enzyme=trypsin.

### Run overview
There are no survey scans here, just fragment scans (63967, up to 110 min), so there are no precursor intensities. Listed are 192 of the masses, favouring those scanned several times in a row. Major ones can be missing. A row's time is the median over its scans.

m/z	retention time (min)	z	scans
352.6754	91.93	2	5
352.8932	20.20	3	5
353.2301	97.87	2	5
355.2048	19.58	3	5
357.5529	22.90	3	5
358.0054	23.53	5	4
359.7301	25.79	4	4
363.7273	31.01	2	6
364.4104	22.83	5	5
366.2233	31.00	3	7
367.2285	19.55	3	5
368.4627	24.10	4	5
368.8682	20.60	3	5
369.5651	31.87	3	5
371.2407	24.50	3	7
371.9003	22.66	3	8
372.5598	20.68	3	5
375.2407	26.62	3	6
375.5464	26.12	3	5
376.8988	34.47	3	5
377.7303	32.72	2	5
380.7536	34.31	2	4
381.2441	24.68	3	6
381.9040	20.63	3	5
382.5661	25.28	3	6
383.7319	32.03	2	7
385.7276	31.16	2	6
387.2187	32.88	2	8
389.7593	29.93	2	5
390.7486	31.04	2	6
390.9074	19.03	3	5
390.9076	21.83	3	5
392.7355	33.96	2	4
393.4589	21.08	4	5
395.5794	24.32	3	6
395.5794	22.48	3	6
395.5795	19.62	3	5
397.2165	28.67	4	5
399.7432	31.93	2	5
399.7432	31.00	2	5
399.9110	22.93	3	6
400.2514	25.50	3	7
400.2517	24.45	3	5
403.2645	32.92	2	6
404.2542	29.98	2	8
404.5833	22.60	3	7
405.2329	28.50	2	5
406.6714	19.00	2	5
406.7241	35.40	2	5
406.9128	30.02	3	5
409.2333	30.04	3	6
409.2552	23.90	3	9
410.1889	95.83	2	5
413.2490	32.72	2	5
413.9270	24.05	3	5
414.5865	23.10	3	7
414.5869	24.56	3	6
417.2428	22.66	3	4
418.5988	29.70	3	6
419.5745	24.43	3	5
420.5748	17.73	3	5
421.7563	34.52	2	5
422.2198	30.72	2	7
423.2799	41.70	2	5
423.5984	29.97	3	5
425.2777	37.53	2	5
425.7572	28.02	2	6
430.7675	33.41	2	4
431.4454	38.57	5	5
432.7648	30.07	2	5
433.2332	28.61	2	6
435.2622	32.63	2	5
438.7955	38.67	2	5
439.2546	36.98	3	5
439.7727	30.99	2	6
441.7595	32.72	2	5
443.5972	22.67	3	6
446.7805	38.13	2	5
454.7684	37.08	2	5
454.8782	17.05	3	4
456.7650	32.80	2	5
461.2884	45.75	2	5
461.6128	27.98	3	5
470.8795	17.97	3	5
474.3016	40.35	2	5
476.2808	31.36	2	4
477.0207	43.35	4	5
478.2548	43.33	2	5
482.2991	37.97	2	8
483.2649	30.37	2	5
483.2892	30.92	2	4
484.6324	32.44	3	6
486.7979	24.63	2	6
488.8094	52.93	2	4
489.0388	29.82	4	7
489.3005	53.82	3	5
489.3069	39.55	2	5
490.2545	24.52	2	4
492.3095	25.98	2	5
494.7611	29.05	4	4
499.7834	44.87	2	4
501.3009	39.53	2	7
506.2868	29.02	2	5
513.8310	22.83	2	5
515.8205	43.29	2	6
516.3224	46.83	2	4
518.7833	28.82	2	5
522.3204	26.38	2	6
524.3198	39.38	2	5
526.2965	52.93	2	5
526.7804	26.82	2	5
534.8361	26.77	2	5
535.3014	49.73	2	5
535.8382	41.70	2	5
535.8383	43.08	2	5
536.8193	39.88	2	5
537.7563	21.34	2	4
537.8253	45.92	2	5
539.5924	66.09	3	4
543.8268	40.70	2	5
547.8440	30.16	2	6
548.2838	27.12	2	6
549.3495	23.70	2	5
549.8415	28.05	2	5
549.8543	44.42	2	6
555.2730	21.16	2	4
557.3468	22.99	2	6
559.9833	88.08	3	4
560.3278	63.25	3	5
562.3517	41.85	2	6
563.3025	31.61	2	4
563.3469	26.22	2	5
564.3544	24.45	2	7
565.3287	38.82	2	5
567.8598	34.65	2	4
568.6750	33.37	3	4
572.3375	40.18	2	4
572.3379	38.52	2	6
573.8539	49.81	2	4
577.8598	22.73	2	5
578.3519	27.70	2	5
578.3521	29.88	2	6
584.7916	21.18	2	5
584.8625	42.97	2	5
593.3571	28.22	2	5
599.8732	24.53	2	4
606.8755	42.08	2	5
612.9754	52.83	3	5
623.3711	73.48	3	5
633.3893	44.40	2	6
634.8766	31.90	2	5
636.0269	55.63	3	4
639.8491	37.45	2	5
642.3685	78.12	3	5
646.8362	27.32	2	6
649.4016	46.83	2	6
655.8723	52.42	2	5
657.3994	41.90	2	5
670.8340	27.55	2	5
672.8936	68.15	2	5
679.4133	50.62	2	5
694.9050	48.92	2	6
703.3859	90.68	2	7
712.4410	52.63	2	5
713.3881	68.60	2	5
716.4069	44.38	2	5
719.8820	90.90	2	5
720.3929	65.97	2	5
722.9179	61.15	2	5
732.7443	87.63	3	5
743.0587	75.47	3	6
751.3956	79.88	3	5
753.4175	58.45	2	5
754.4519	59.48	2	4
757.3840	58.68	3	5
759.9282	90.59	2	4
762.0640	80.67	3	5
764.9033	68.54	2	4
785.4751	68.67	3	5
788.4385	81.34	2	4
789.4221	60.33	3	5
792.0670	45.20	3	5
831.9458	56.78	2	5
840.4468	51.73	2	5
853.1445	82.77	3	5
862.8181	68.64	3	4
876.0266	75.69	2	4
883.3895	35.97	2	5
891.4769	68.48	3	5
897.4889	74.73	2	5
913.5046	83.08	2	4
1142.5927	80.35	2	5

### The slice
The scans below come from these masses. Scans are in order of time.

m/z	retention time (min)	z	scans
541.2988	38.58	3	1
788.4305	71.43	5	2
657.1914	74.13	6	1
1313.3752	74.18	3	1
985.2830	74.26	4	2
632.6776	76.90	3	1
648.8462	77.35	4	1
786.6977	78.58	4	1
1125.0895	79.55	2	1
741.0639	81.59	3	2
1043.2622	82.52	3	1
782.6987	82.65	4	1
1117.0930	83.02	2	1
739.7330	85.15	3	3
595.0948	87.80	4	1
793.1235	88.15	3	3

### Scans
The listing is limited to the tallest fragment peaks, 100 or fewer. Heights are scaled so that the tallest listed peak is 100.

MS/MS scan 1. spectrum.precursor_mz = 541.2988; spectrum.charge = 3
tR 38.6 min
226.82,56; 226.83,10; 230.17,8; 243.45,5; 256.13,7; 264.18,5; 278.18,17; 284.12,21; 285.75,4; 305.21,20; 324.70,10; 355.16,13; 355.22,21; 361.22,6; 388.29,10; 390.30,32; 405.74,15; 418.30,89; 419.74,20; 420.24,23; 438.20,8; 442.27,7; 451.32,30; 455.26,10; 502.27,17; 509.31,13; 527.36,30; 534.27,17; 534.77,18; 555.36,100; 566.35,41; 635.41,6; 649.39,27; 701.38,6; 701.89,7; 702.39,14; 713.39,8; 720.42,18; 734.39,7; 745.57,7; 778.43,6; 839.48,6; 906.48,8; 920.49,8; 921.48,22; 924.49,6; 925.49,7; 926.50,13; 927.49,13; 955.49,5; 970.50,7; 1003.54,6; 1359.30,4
Possible sequences:
* (+304.21)-IHPGEAM(+15.99)DK(+304.21) (0.99)
Ion assignments: 278.18 (b2(2+)) | 284.12 (int(PGE)) | 305.21 (intact tag) | 355.16 (int(PGEA)) | 355.22 (b4(2+)) | 390.30 (a1) | 418.30 (b1) | 419.74 (b5(2+)) | 451.32 (y1) | 455.26 (b6(2+)) | 502.27 (y7-64(2+)) | 527.36 (a2) | 534.27 (y7(2+)) | 534.77 (y7(2+) M+1) | 555.36 (b2) | 566.35 (y2) | 649.39 (y3-64) | 713.39 (y3) | 720.42 (y4-64) | 906.48 (y6-64) | 1003.54 (y7-64)

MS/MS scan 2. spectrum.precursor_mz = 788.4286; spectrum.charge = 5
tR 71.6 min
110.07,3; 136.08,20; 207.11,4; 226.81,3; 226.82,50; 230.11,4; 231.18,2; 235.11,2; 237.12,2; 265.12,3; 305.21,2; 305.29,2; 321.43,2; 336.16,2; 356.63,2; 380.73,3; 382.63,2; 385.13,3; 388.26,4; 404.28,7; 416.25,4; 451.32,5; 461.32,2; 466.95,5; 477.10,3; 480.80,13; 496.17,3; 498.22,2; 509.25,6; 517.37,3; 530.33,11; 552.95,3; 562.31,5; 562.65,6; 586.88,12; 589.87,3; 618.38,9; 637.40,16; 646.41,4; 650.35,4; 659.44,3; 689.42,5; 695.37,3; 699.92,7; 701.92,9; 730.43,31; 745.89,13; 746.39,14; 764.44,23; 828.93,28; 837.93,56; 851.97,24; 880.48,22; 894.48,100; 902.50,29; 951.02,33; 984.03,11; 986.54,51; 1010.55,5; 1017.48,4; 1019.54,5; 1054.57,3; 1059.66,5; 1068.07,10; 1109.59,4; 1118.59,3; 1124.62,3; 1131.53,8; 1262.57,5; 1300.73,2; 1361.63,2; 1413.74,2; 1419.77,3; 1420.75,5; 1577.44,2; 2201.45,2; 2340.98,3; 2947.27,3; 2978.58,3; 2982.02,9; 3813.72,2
Possible sequences:
* (+304.21)-VLENAEGDRTTPSIIAYTQDGETLVGQPAK(+304.21)R (0.99)
Ion assignments: 136.08 (Y immonium) | 207.11 (int(AY-28)) | 226.82 (y3(3+)) | 230.11 (int(TQ)) | 235.11 (int(AY)) | 237.12 (int(YT-28)) | 265.12 (int(YT)) | 305.21 (intact tag) | 336.16 (int(AYT)) | 388.26 (y4(2+)) | 404.28 (b1) | 480.80 (y6(2+)) | 517.37 (b2) | 530.33 (y7(2+)) | 586.88 (y8(2+)) | 637.40 (y9(2+)) | 646.41 (b3) | 695.37 (b10(2+)) | 701.92 (y10(2+)) | 730.43 (y11(2+)) | 745.89 (b11(2+)) | 746.39 (b11(2+) M+1) | 828.93 (b13-18(2+)) | 837.93 (b13(2+)) | 851.97 (y13(2+)) | 894.48 (b14(2+)) | 902.50 (y14(2+)) | 951.02 (b15(2+)) | 984.03 (y15(2+)) | 986.54 (b16(2+)) | 1010.55 (y16-18(2+)) | 1019.54 (y16(2+)) | 1059.66 (y7) | 1068.07 (b17(2+)) | 1109.59 (b18-18(2+)) | 1118.59 (b18(2+))

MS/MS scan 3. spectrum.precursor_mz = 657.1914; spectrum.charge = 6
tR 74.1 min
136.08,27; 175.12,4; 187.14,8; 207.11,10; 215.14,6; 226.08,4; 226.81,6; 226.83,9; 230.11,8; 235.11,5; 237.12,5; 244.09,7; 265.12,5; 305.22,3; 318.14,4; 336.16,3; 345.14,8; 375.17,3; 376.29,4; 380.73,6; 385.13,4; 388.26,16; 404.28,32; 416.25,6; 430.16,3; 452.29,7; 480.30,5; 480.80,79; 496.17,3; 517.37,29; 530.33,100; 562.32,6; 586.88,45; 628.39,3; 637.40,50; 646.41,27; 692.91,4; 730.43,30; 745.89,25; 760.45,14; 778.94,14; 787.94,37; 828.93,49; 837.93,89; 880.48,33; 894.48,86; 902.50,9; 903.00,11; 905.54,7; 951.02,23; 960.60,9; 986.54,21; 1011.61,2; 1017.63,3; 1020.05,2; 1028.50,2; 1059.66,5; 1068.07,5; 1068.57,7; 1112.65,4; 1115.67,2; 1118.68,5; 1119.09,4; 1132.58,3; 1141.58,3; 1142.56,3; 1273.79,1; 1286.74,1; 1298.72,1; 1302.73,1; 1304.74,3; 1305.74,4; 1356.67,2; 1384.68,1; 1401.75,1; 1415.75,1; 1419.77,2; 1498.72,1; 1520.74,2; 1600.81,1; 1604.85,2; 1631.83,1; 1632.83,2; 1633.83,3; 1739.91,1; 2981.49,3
Same neutral mass as scan 2, at another charge, but 2 min later. Recurring here: scan 2's y4(2+), y6(2+), y7, y7(2+), y8(2+), y9(2+), y11(2+) and y14(2+).
Possible sequences:
* (+304.21)-VLENAEGDRTTPSIIAYTQDGETLVGQPAK(+304.21)R (0.99)
Ion assignments: 136.08 (Y immonium) | 175.12 (y1) | 187.14 (int(TL-28)) | 207.11 (int(AY-28)) | 215.14 (int(TL)) | 226.08 (int(EN-18)) | 230.11 (int(TQ)) | 235.11 (int(AY)) | 237.12 (int(YT-28)) | 244.09 (int(EN)) | 265.12 (int(YT)) | 305.22 (intact tag) | 318.14 (int(AYT-18)) | 336.16 (int(AYT)) | 345.14 (int(TQD)) | 376.29 (a1) | 388.26 (y4(2+)) | 404.28 (b1) | 430.16 (int(QDGE)) | 452.29 (y5(2+)) | 480.80 (y6(2+)) | 517.37 (b2) | 530.33 (y7(2+)) | 586.88 (y8(2+)) | 637.40 (y9(2+)) | 646.41 (b3) | 692.91 (y10-18(2+)) | 730.43 (y11(2+)) | 745.89 (b11(2+)) | 760.45 (b4) | 778.94 (y12-18(2+)) | 787.94 (y12(2+)) | 828.93 (b13-18(2+)) | 837.93 (b13(2+)) | 894.48 (b14(2+)) | 902.50 (y14(2+)) | 903.00 (y14(2+) M+1) | 951.02 (b15(2+)) | 986.54 (b16(2+)) | 1059.66 (y7) | 1068.07 (b17(2+)) | 1068.57 (b17(2+) M+1) | 1132.58 (b8) | 1273.79 (y9)

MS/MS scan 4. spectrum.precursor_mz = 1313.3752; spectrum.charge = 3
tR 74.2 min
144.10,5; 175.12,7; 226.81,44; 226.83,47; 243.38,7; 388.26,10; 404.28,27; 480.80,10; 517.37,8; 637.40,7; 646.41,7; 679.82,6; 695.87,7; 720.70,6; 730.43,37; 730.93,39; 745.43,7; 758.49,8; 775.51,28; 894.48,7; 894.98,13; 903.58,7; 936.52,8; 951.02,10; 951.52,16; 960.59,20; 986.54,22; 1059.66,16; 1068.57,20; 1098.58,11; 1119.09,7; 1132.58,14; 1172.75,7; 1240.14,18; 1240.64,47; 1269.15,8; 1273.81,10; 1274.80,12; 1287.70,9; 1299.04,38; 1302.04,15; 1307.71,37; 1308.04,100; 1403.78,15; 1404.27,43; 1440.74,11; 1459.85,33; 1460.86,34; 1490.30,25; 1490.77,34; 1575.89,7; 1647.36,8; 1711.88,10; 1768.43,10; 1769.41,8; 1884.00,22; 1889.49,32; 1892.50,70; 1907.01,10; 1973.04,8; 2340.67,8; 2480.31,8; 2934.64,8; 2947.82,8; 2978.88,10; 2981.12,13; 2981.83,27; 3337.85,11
The same neutral mass as scan 3, at another charge and at about the same time. Recurring here: scan 3's b16(2+), y1, y4(2+), y6(2+), y7, y9, y9(2+) and y11(2+).
Possible sequences:
* (+304.21)-VLENAEGDRTTPSIIAYTQDGETLVGQPAK(+304.21)R (0.99)
Ion assignments: 175.12 (y1) | 388.26 (y4(2+)) | 404.28 (b1) | 480.80 (y6(2+)) | 517.37 (b2) | 637.40 (y9(2+)) | 646.41 (b3) | 730.43 (y11(2+)) | 730.93 (y11(2+) M+1) | 758.49 (y4-17) | 775.51 (y4) | 894.48 (b14(2+)) | 894.98 (b14(2+) M+1) | 903.58 (y5) | 951.02 (b15(2+)) | 951.52 (b15(2+) M+1) | 960.59 (y6) | 986.54 (b16(2+)) | 1059.66 (y7) | 1132.58 (b8) | 1172.75 (y8) | 1240.14 (b20(2+)) | 1240.64 (b20(2+) M+1) | 1273.81 (y9) | 1274.80 (y9 M+1) | 1307.71 (precursor-17(3+)) | 1403.78 (y23(2+)) | 1459.85 (y11) | 1460.86 (y11 M+1) | 1490.77 (b11) | 1884.00 (b15-17)

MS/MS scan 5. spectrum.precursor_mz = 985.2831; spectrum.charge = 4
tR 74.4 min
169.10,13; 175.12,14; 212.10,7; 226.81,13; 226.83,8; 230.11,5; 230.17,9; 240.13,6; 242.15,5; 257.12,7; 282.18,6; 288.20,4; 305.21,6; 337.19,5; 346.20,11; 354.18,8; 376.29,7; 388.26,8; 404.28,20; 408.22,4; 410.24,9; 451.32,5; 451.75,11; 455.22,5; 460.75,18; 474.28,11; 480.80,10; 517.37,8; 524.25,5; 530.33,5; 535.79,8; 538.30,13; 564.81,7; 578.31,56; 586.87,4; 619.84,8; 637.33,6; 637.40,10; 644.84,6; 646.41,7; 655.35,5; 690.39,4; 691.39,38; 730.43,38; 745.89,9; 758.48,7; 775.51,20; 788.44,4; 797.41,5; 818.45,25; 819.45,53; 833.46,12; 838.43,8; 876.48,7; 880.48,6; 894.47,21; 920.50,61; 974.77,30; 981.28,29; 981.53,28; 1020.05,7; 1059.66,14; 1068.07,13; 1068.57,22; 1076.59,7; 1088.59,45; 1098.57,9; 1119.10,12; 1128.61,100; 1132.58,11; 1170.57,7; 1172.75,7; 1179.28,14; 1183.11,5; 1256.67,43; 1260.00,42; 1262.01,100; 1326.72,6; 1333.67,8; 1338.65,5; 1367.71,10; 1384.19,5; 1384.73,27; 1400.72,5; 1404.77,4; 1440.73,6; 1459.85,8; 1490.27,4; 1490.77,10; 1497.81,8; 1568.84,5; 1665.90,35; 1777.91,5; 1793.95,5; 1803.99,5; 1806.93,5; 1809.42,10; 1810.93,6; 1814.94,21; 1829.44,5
Same neutral mass as scan 4, at another charge and at about the same time. Shared peaks include scan 4's y4, y4(2+), y6(2+), y7, y8, y9(2+), y11 and y11(2+).
Possible sequences:
* (+304.21)-VLENAEGDRTTPSIIAYTQDGETLVGQPAK(+304.21)R (0.99)
Ion assignments: 175.12 (y1) | 305.21 (intact tag) | 376.29 (a1) | 388.26 (y4(2+)) | 404.28 (b1) | 480.80 (y6(2+)) | 517.37 (b2) | 530.33 (y7(2+)) | 586.87 (y8(2+)) | 637.40 (y9(2+)) | 644.84 (b9(2+)) | 646.41 (b3) | 730.43 (y11(2+)) | 745.89 (b11(2+)) | 758.48 (y4-17) | 775.51 (y4) | 894.47 (b14(2+)) | 1059.66 (y7) | 1068.07 (b17(2+)) | 1068.57 (b17(2+) M+1) | 1132.58 (b8) | 1172.75 (y8) | 1459.85 (y11) | 1490.77 (b11) | 1803.99 (y14)

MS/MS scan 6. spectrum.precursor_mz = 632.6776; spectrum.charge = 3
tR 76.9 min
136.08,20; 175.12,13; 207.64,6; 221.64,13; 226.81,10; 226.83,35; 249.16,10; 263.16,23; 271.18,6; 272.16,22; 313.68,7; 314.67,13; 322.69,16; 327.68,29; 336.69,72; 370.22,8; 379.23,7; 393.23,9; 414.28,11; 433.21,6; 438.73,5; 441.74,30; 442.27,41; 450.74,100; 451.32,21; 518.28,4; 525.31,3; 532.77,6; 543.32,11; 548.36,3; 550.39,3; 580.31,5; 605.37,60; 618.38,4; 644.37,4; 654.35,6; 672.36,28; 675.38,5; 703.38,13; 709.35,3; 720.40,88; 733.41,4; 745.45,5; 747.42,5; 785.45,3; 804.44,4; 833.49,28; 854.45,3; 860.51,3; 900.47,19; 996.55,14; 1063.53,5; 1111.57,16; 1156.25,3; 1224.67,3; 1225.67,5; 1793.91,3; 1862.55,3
Possible sequences:
* (+304.21)-HTEIDYIN(+0.98)GFLLR (0.99)
Ion assignments: 136.08 (Y immonium) | 175.12 (y1) | 221.64 (b1(2+)) | 263.16 (b2-18(2+)) | 271.18 (y2-17) | 272.16 (b2(2+)) | 327.68 (b3-18(2+)) | 336.69 (b3(2+)) | 393.23 (b4(2+)) | 414.28 (a1) | 433.21 (int(IN(+0.98)GF)) | 441.74 (b5-18(2+)) | 442.27 (b1) | 450.74 (b5(2+)) | 525.31 (b2-18) | 543.32 (b2) | 548.36 (y4) | 605.37 (y5) | 644.37 (a3) | 654.35 (b3-18) | 672.36 (b3) | 703.38 (y6-17) | 720.40 (y6) | 785.45 (b4) | 833.49 (y7) | 900.47 (b5) | 996.55 (y8) | 1063.53 (b6) | 1111.57 (y9) | 1224.67 (y10)

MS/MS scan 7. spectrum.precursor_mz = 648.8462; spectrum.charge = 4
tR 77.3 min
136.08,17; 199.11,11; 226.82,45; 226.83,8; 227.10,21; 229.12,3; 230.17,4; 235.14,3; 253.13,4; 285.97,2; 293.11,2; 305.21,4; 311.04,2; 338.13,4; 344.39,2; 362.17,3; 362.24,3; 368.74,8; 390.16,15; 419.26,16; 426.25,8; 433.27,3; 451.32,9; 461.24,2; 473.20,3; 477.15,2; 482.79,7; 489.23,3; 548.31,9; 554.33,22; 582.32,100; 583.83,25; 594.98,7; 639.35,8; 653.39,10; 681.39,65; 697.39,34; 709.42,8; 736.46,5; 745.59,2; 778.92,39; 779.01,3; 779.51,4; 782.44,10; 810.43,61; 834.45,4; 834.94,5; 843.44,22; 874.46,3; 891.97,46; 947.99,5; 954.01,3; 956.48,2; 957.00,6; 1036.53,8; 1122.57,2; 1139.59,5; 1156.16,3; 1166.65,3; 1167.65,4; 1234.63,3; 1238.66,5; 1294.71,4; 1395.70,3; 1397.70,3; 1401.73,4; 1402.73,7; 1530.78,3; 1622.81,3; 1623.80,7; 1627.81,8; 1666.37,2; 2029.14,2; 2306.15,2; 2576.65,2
Possible sequences:
* (+304.21)-GGYVEPEYVQAMLDREK(+304.21) (0.99)
Ion assignments: 136.08 (Y immonium) | 199.11 (int(EP-28)) | 227.10 (int(EP)) | 229.12 (int(VE)) | 293.11 (int(EY)) | 305.21 (intact tag) | 362.24 (b1) | 368.74 (y3(2+)) | 390.16 (int(PEY)) | 419.26 (b2) | 426.25 (y4(2+)) | 451.32 (y1) | 482.79 (y5(2+)) | 489.23 (int(YVEP)) | 548.31 (y6(2+)) | 554.33 (a3) | 582.32 (b3) | 583.83 (y7(2+)) | 594.98 (y12(3+)) | 639.35 (y8-17(2+)) | 653.39 (a4) | 681.39 (b4) | 697.39 (y9(2+)) | 736.46 (y3) | 778.92 (y10(2+)) | 782.44 (a5) | 810.43 (b5) | 843.44 (y11(2+)) | 891.97 (y12(2+)) | 956.48 (y13(2+)) | 1036.53 (b7) | 1166.65 (y7) | 1167.65 (y7 M+1) | 1294.71 (y8)

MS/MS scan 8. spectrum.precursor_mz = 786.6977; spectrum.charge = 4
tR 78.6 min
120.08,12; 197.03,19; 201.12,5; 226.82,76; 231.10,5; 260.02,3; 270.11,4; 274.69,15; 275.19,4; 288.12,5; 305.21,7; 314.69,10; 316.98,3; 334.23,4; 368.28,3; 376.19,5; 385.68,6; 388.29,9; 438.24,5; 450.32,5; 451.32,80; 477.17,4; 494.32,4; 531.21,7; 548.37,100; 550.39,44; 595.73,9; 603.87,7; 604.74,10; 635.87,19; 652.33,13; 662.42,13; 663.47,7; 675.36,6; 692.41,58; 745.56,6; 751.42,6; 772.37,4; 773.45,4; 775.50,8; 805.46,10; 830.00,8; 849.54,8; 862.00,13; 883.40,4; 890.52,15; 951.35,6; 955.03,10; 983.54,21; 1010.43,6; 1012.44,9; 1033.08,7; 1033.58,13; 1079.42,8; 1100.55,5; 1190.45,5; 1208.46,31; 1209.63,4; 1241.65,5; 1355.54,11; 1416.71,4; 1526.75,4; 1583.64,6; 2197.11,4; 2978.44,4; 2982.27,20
Possible sequences:
* (+304.21)-M(+15.99)ATDVK(+304.21)LPELGEGVTEGELVK(+304.21) (0.99)
Ion assignments: 270.11 (int(ATD-18)) | 288.12 (int(ATD)) | 305.21 (intact tag) | 451.32 (y1) | 550.39 (y2) | 635.87 (b6(2+)) | 663.47 (y3) | 675.36 (b4-64) | 692.41 (b7(2+)) | 805.46 (b9(2+)) | 849.54 (y5) | 862.00 (b10(2+)) | 890.52 (b11(2+)) | 955.03 (b12(2+)) | 983.54 (b13(2+)) | 1033.08 (b14(2+)) | 1033.58 (b14(2+) M+1)

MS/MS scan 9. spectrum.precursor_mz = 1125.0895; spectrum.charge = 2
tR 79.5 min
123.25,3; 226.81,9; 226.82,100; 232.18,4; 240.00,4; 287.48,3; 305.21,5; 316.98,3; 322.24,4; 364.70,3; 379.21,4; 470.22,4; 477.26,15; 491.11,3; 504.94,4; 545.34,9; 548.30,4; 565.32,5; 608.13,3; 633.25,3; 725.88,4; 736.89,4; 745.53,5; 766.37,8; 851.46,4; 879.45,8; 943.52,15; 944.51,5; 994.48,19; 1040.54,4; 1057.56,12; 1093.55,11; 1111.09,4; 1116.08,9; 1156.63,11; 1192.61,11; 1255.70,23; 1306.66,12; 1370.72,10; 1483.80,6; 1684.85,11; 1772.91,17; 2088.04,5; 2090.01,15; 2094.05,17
Possible sequences:
* (+304.21)-GDAW(+31.99)IDVVNPATEAVISR (0.90)
Ion assignments: 305.21 (intact tag) | 470.22 (int(PATEA)) | 477.26 (b2) | 545.34 (y5) | 548.30 (b3) | 766.37 (b4) | 851.46 (a5) | 879.45 (b5) | 943.52 (y9) | 994.48 (b6) | 1040.54 (y10-17) | 1057.56 (y10) | 1093.55 (b7) | 1116.08 (precursor-18(2+)) | 1156.63 (y11) | 1192.61 (b8) | 1255.70 (y12) | 1306.66 (b9) | 1370.72 (y13) | 1483.80 (y14) | 1684.85 (y15-17) | 1772.91 (y16)

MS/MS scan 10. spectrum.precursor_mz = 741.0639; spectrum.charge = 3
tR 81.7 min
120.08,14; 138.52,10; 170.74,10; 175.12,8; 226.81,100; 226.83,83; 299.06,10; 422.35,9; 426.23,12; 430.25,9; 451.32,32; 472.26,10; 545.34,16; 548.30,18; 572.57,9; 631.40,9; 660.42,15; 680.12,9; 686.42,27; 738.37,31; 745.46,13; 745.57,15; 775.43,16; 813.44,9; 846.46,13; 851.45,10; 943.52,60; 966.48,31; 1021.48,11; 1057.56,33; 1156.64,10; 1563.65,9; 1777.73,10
Relative to scan 9, the neutral mass is about 27.99 Da lighter. The peaks in common include scan 9's b3, y5, y9, y10 and y11. Moved by the same mass: scan 9's b4 to 738.37, b6 to 966.48.
Possible sequences:
* (+304.21)-GDAW(+3.99)IDVVNPATEAVISR (0.90)
Ion assignments: 175.12 (y1) | 472.26 (y9(2+)) | 545.34 (y5) | 548.30 (b3) | 738.37 (b4) | 775.43 (y7) | 846.46 (y8) | 943.52 (y9) | 966.48 (b6) | 1057.56 (y10) | 1156.64 (y11)

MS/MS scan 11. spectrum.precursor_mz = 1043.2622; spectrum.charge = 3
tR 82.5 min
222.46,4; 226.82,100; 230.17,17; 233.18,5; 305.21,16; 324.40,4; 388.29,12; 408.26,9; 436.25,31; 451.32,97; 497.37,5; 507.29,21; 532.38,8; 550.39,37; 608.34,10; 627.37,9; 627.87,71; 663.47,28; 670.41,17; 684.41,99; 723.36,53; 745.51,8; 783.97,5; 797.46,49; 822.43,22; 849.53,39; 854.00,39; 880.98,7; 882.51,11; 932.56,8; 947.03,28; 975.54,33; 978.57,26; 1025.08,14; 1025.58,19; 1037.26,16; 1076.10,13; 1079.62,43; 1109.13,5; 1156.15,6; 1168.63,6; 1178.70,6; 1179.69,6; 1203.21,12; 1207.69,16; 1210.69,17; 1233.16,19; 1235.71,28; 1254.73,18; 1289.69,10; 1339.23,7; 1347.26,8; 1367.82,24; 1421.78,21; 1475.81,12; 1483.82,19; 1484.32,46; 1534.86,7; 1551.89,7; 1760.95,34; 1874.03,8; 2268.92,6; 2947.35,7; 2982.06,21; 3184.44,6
Compared with scan 8, the neutral mass is about 16.00 Da lighter. Recurring here: scan 8's y1, y2, y3 and y5. Moved by the same mass, divided by the ion's charge: that scan's b6(2+) to 627.87, b7(2+) to 684.41, b9(2+) to 797.46, b10(2+) to 854.00, b11(2+) to 882.51.
Possible sequences:
* (+304.21)-MATDVK(+304.21)LPELGEGVTEGELVK(+304.21) (0.99)
Ion assignments: 305.21 (intact tag) | 408.26 (a1) | 436.25 (b1) | 451.32 (y1) | 507.29 (b2) | 550.39 (y2) | 608.34 (b3) | 627.87 (b6(2+)) | 663.47 (y3) | 684.41 (b7(2+)) | 723.36 (b4) | 797.46 (b9(2+)) | 822.43 (b5) | 849.53 (y5) | 854.00 (b10(2+)) | 880.98 (y14(2+)) | 882.51 (b11(2+)) | 947.03 (b12(2+)) | 975.54 (b13(2+)) | 978.57 (y6) | 1025.08 (b14(2+)) | 1025.58 (b14(2+) M+1) | 1037.26 (precursor-18(3+)) | 1079.62 (y7) | 1168.63 (b17(2+)) | 1178.70 (y8) | 1203.21 (y17(2+)) | 1233.16 (b18(2+)) | 1235.71 (y9) | 1254.73 (b6) | 1289.69 (b19(2+)) | 1339.23 (b20(2+)) | 1367.82 (b7) | 1421.78 (y11) | 1534.86 (y12) | 1760.95 (y14) | 1874.03 (y15)

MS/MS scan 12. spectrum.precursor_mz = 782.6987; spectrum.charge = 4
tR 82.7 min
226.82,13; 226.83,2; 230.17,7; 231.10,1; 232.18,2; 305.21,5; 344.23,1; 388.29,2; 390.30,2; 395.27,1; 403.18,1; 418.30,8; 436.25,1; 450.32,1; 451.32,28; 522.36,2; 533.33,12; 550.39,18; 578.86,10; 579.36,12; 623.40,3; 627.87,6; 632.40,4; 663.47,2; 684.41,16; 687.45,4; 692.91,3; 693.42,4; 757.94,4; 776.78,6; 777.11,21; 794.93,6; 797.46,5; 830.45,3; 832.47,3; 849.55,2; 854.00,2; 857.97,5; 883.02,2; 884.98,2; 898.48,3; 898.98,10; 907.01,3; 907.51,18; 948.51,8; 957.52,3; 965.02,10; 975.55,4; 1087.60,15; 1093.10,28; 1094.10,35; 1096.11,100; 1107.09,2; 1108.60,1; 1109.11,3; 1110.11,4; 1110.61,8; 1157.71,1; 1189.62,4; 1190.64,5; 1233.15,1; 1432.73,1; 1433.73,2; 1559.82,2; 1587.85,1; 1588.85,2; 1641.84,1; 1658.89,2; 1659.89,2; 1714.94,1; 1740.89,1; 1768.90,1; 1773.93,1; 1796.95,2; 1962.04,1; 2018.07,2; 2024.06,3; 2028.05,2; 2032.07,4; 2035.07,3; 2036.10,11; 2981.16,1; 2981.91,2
The same neutral mass as scan 11, in a different charge state and at about the same time. Recurring here: scan 11's b7(2+), b9(2+), b10(2+), b13(2+), b18(2+), y1, y2 and y3.
Possible sequences:
* (+304.21)-MATDVK(+304.21)LPELGEGVTEGELVK(+304.21) (0.99)
Ion assignments: 305.21 (intact tag) | 436.25 (b1) | 451.32 (y1) | 550.39 (y2) | 627.87 (b6(2+)) | 663.47 (y3) | 684.41 (b7(2+)) | 797.46 (b9(2+)) | 854.00 (b10(2+)) | 975.55 (b13(2+)) | 1233.15 (b18(2+))

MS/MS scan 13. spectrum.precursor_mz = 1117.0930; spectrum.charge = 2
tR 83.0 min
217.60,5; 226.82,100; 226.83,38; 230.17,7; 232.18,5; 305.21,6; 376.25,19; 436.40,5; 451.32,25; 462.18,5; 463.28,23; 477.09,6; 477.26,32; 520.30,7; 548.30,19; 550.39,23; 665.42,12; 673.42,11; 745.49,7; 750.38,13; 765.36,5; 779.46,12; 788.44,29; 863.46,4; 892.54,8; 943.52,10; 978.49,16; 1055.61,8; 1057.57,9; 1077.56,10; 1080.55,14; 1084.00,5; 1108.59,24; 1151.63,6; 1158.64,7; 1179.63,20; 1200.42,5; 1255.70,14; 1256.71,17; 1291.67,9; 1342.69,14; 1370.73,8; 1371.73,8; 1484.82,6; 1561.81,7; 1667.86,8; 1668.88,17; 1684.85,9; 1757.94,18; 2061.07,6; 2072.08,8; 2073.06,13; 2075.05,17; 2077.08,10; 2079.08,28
Possible sequences:
* (+304.21)-GDAW(+15.99)IDVVNPATEAVISR (0.40)
Ion assignments: 305.21 (intact tag) | 477.26 (b2) | 520.30 (a3) | 548.30 (b3) | 750.38 (b4) | 863.46 (b5) | 943.52 (y9) | 978.49 (b6) | 1057.57 (y10) | 1077.56 (b7) | 1108.59 (precursor-17(2+)) | 1255.70 (y12) | 1256.71 (y12 M+1) | 1370.73 (y13) | 1371.73 (y13 M+1) | 1667.86 (y15-18) | 1668.88 (y15-17)

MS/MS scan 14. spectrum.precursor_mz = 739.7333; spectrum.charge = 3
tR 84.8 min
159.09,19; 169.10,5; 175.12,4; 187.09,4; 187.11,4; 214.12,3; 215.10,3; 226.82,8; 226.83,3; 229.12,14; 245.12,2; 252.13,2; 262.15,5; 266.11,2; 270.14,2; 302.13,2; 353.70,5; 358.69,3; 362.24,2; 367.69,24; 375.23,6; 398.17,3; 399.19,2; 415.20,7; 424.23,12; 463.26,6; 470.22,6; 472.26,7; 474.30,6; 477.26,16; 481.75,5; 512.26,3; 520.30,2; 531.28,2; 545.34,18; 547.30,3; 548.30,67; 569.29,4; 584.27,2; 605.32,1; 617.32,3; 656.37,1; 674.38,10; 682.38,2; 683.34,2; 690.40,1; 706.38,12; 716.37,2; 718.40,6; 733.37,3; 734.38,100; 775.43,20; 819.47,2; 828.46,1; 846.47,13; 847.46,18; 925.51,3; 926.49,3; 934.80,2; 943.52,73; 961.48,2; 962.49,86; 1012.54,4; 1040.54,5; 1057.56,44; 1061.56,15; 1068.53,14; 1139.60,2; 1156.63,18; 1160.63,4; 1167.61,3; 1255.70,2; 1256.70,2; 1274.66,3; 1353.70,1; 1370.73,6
Relative to scan 10, this peptide measures about 3.99 Da lighter. Shared peaks include that scan's y1, y5, y7, y8, y9, y9(2+), y10 and y11. Shifted by that mass: scan 10's b4 to 734.38, b6 to 962.49.
Possible sequences:
* (+304.21)-GDAWIDVVNPATEAVISR (0.99)
Ion assignments: 159.09 (W immonium) | 169.10 (int(PA)) | 175.12 (y1) | 187.11 (int(DV-28)) | 214.12 (int(VN)) | 215.10 (int(DV)) | 229.12 (int(ID)) | 245.12 (y2-17) | 252.13 (int(PAT-18)) | 262.15 (y2) | 270.14 (int(PAT)) | 302.13 (int(ATE)) | 362.24 (b1) | 375.23 (y3) | 399.19 (int(PATE)) | 415.20 (int(WID)) | 463.26 (y9-18(2+)) | 470.22 (int(PATEA)) | 472.26 (y9(2+)) | 474.30 (y4) | 477.26 (b2) | 520.30 (a3) | 545.34 (y5) | 548.30 (b3) | 569.29 (int(PATEAV)) | 656.37 (y6-18) | 674.38 (y6) | 706.38 (a4) | 716.37 (b4-18) | 734.38 (b4) | 775.43 (y7) | 819.47 (a5) | 828.46 (y8-18) | 846.47 (y8) | 847.46 (b5) | 925.51 (y9-18) | 926.49 (y9-17) | 943.52 (y9) | 962.49 (b6) | 1040.54 (y10-17) | 1057.56 (y10) | 1061.56 (b7) | 1139.60 (y11-17) | 1156.63 (y11) | 1160.63 (b8) | 1255.70 (y12) | 1256.70 (y12 M+1) | 1274.66 (b9) | 1353.70 (b10-18) | 1370.73 (y13)

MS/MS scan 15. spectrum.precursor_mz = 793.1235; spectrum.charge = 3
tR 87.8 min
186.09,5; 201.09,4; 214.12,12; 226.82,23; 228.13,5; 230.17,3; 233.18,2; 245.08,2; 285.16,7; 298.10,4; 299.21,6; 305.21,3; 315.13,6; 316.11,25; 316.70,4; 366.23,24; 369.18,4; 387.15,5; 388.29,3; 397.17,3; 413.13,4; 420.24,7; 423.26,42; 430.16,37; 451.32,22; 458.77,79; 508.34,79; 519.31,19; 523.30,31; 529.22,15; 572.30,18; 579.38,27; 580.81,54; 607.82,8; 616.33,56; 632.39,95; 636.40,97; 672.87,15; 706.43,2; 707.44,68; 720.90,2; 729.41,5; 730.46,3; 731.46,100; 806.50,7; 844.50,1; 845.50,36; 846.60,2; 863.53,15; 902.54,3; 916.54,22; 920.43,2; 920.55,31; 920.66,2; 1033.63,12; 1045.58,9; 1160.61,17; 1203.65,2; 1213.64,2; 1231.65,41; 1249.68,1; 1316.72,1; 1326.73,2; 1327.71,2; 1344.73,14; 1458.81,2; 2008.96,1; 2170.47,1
Possible sequences:
* (+304.21)-DVIVNAEDAIIGGVAGAGK(+304.21) (0.99)
Ion assignments: 186.09 (int(NA)) | 201.09 (int(AE)) | 214.12 (int(VN)) | 228.13 (int(IGG)) | 245.08 (int(ED)) | 285.16 (int(VNA)) | 298.10 (int(AED-18)) | 305.21 (intact tag) | 315.13 (int(NAE)) | 316.11 (int(AED)) | 387.15 (int(AEDA)) | 420.24 (b1) | 430.16 (int(NAED)) | 451.32 (y1) | 508.34 (y2) | 519.31 (b2) | 579.38 (y3) | 632.39 (b3) | 636.40 (y4) | 707.44 (y5) | 731.46 (b4) | 806.50 (y6) | 845.50 (b5) | 863.53 (y7) | 916.54 (b6) | 920.55 (y8) | 1033.63 (y9) | 1045.58 (b7) | 1160.61 (b8) | 1203.65 (a9) | 1213.64 (b9-18) | 1231.65 (b9) | 1326.73 (b10-18) | 1327.71 (b10-17) | 1344.73 (b10)

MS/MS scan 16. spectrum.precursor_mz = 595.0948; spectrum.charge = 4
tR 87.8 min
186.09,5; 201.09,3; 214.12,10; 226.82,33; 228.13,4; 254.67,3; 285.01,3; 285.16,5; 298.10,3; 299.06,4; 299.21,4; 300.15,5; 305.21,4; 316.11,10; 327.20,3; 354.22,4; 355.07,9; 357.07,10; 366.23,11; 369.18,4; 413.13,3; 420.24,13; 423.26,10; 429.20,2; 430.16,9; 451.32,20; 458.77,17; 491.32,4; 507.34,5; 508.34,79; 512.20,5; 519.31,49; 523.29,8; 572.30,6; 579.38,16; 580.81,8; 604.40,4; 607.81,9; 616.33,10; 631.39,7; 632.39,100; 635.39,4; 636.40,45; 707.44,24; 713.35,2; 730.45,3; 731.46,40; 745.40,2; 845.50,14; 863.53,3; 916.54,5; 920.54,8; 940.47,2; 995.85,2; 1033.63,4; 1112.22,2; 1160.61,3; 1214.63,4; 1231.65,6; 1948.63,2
The same neutral mass as scan 15, at another charge and at about the same time. The peaks in common include that scan's y1, y2, y3, y4, y5, y7, y8 and y9.
Possible sequences:
* (+304.21)-DVIVNAEDAIIGGVAGAGK(+304.21) (0.99)
Ion assignments: 186.09 (int(NA)) | 201.09 (int(AE)) | 214.12 (int(VN)) | 228.13 (int(IGG)) | 254.67 (y2(2+)) | 285.16 (int(VNA)) | 298.10 (int(AED-18)) | 300.15 (int(DAI)) | 305.21 (intact tag) | 316.11 (int(AED)) | 327.20 (int(IVN)) | 354.22 (y5(2+)) | 420.24 (b1) | 429.20 (int(EDAI)) | 430.16 (int(NAED)) | 451.32 (y1) | 491.32 (a2) | 508.34 (y2) | 519.31 (b2) | 579.38 (y3) | 604.40 (a3) | 632.39 (b3) | 636.40 (y4) | 707.44 (y5) | 731.46 (b4) | 845.50 (b5) | 863.53 (y7) | 916.54 (b6) | 920.54 (y8) | 1033.63 (y9) | 1160.61 (b8) | 1214.63 (b9-17) | 1231.65 (b9)

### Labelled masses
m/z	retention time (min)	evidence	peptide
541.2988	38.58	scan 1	(+304.21)-IHPGEAM(+15.99)DK(+304.21)
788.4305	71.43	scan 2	(+304.21)-VLENAEGDRTTPSIIAYTQDGETLVGQPAK(+304.21)R
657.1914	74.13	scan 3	(+304.21)-VLENAEGDRTTPSIIAYTQDGETLVGQPAK(+304.21)R
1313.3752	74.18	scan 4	(+304.21)-VLENAEGDRTTPSIIAYTQDGETLVGQPAK(+304.21)R
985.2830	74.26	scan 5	(+304.21)-VLENAEGDRTTPSIIAYTQDGETLVGQPAK(+304.21)R
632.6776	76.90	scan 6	(+304.21)-HTEIDYIN(+0.98)GFLLR
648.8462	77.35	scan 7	(+304.21)-GGYVEPEYVQAMLDREK(+304.21)
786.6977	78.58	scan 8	(+304.21)-M(+15.99)ATDVK(+304.21)LPELGEGVTEGELVK(+304.21)
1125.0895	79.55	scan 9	(+304.21)-GDAW(+31.99)IDVVNPATEAVISR
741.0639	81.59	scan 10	(+304.21)-GDAW(+3.99)IDVVNPATEAVISR
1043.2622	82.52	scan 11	(+304.21)-MATDVK(+304.21)LPELGEGVTEGELVK(+304.21)
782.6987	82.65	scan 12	(+304.21)-MATDVK(+304.21)LPELGEGVTEGELVK(+304.21)
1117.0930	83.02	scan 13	(+304.21)-GDAW(+15.99)IDVVNPATEAVISR (only a guess)
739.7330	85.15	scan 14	(+304.21)-GDAWIDVVNPATEAVISR
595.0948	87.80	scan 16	(+304.21)-DVIVNAEDAIIGGVAGAGK(+304.21)
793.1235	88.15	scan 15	(+304.21)-DVIVNAEDAIIGGVAGAGK(+304.21)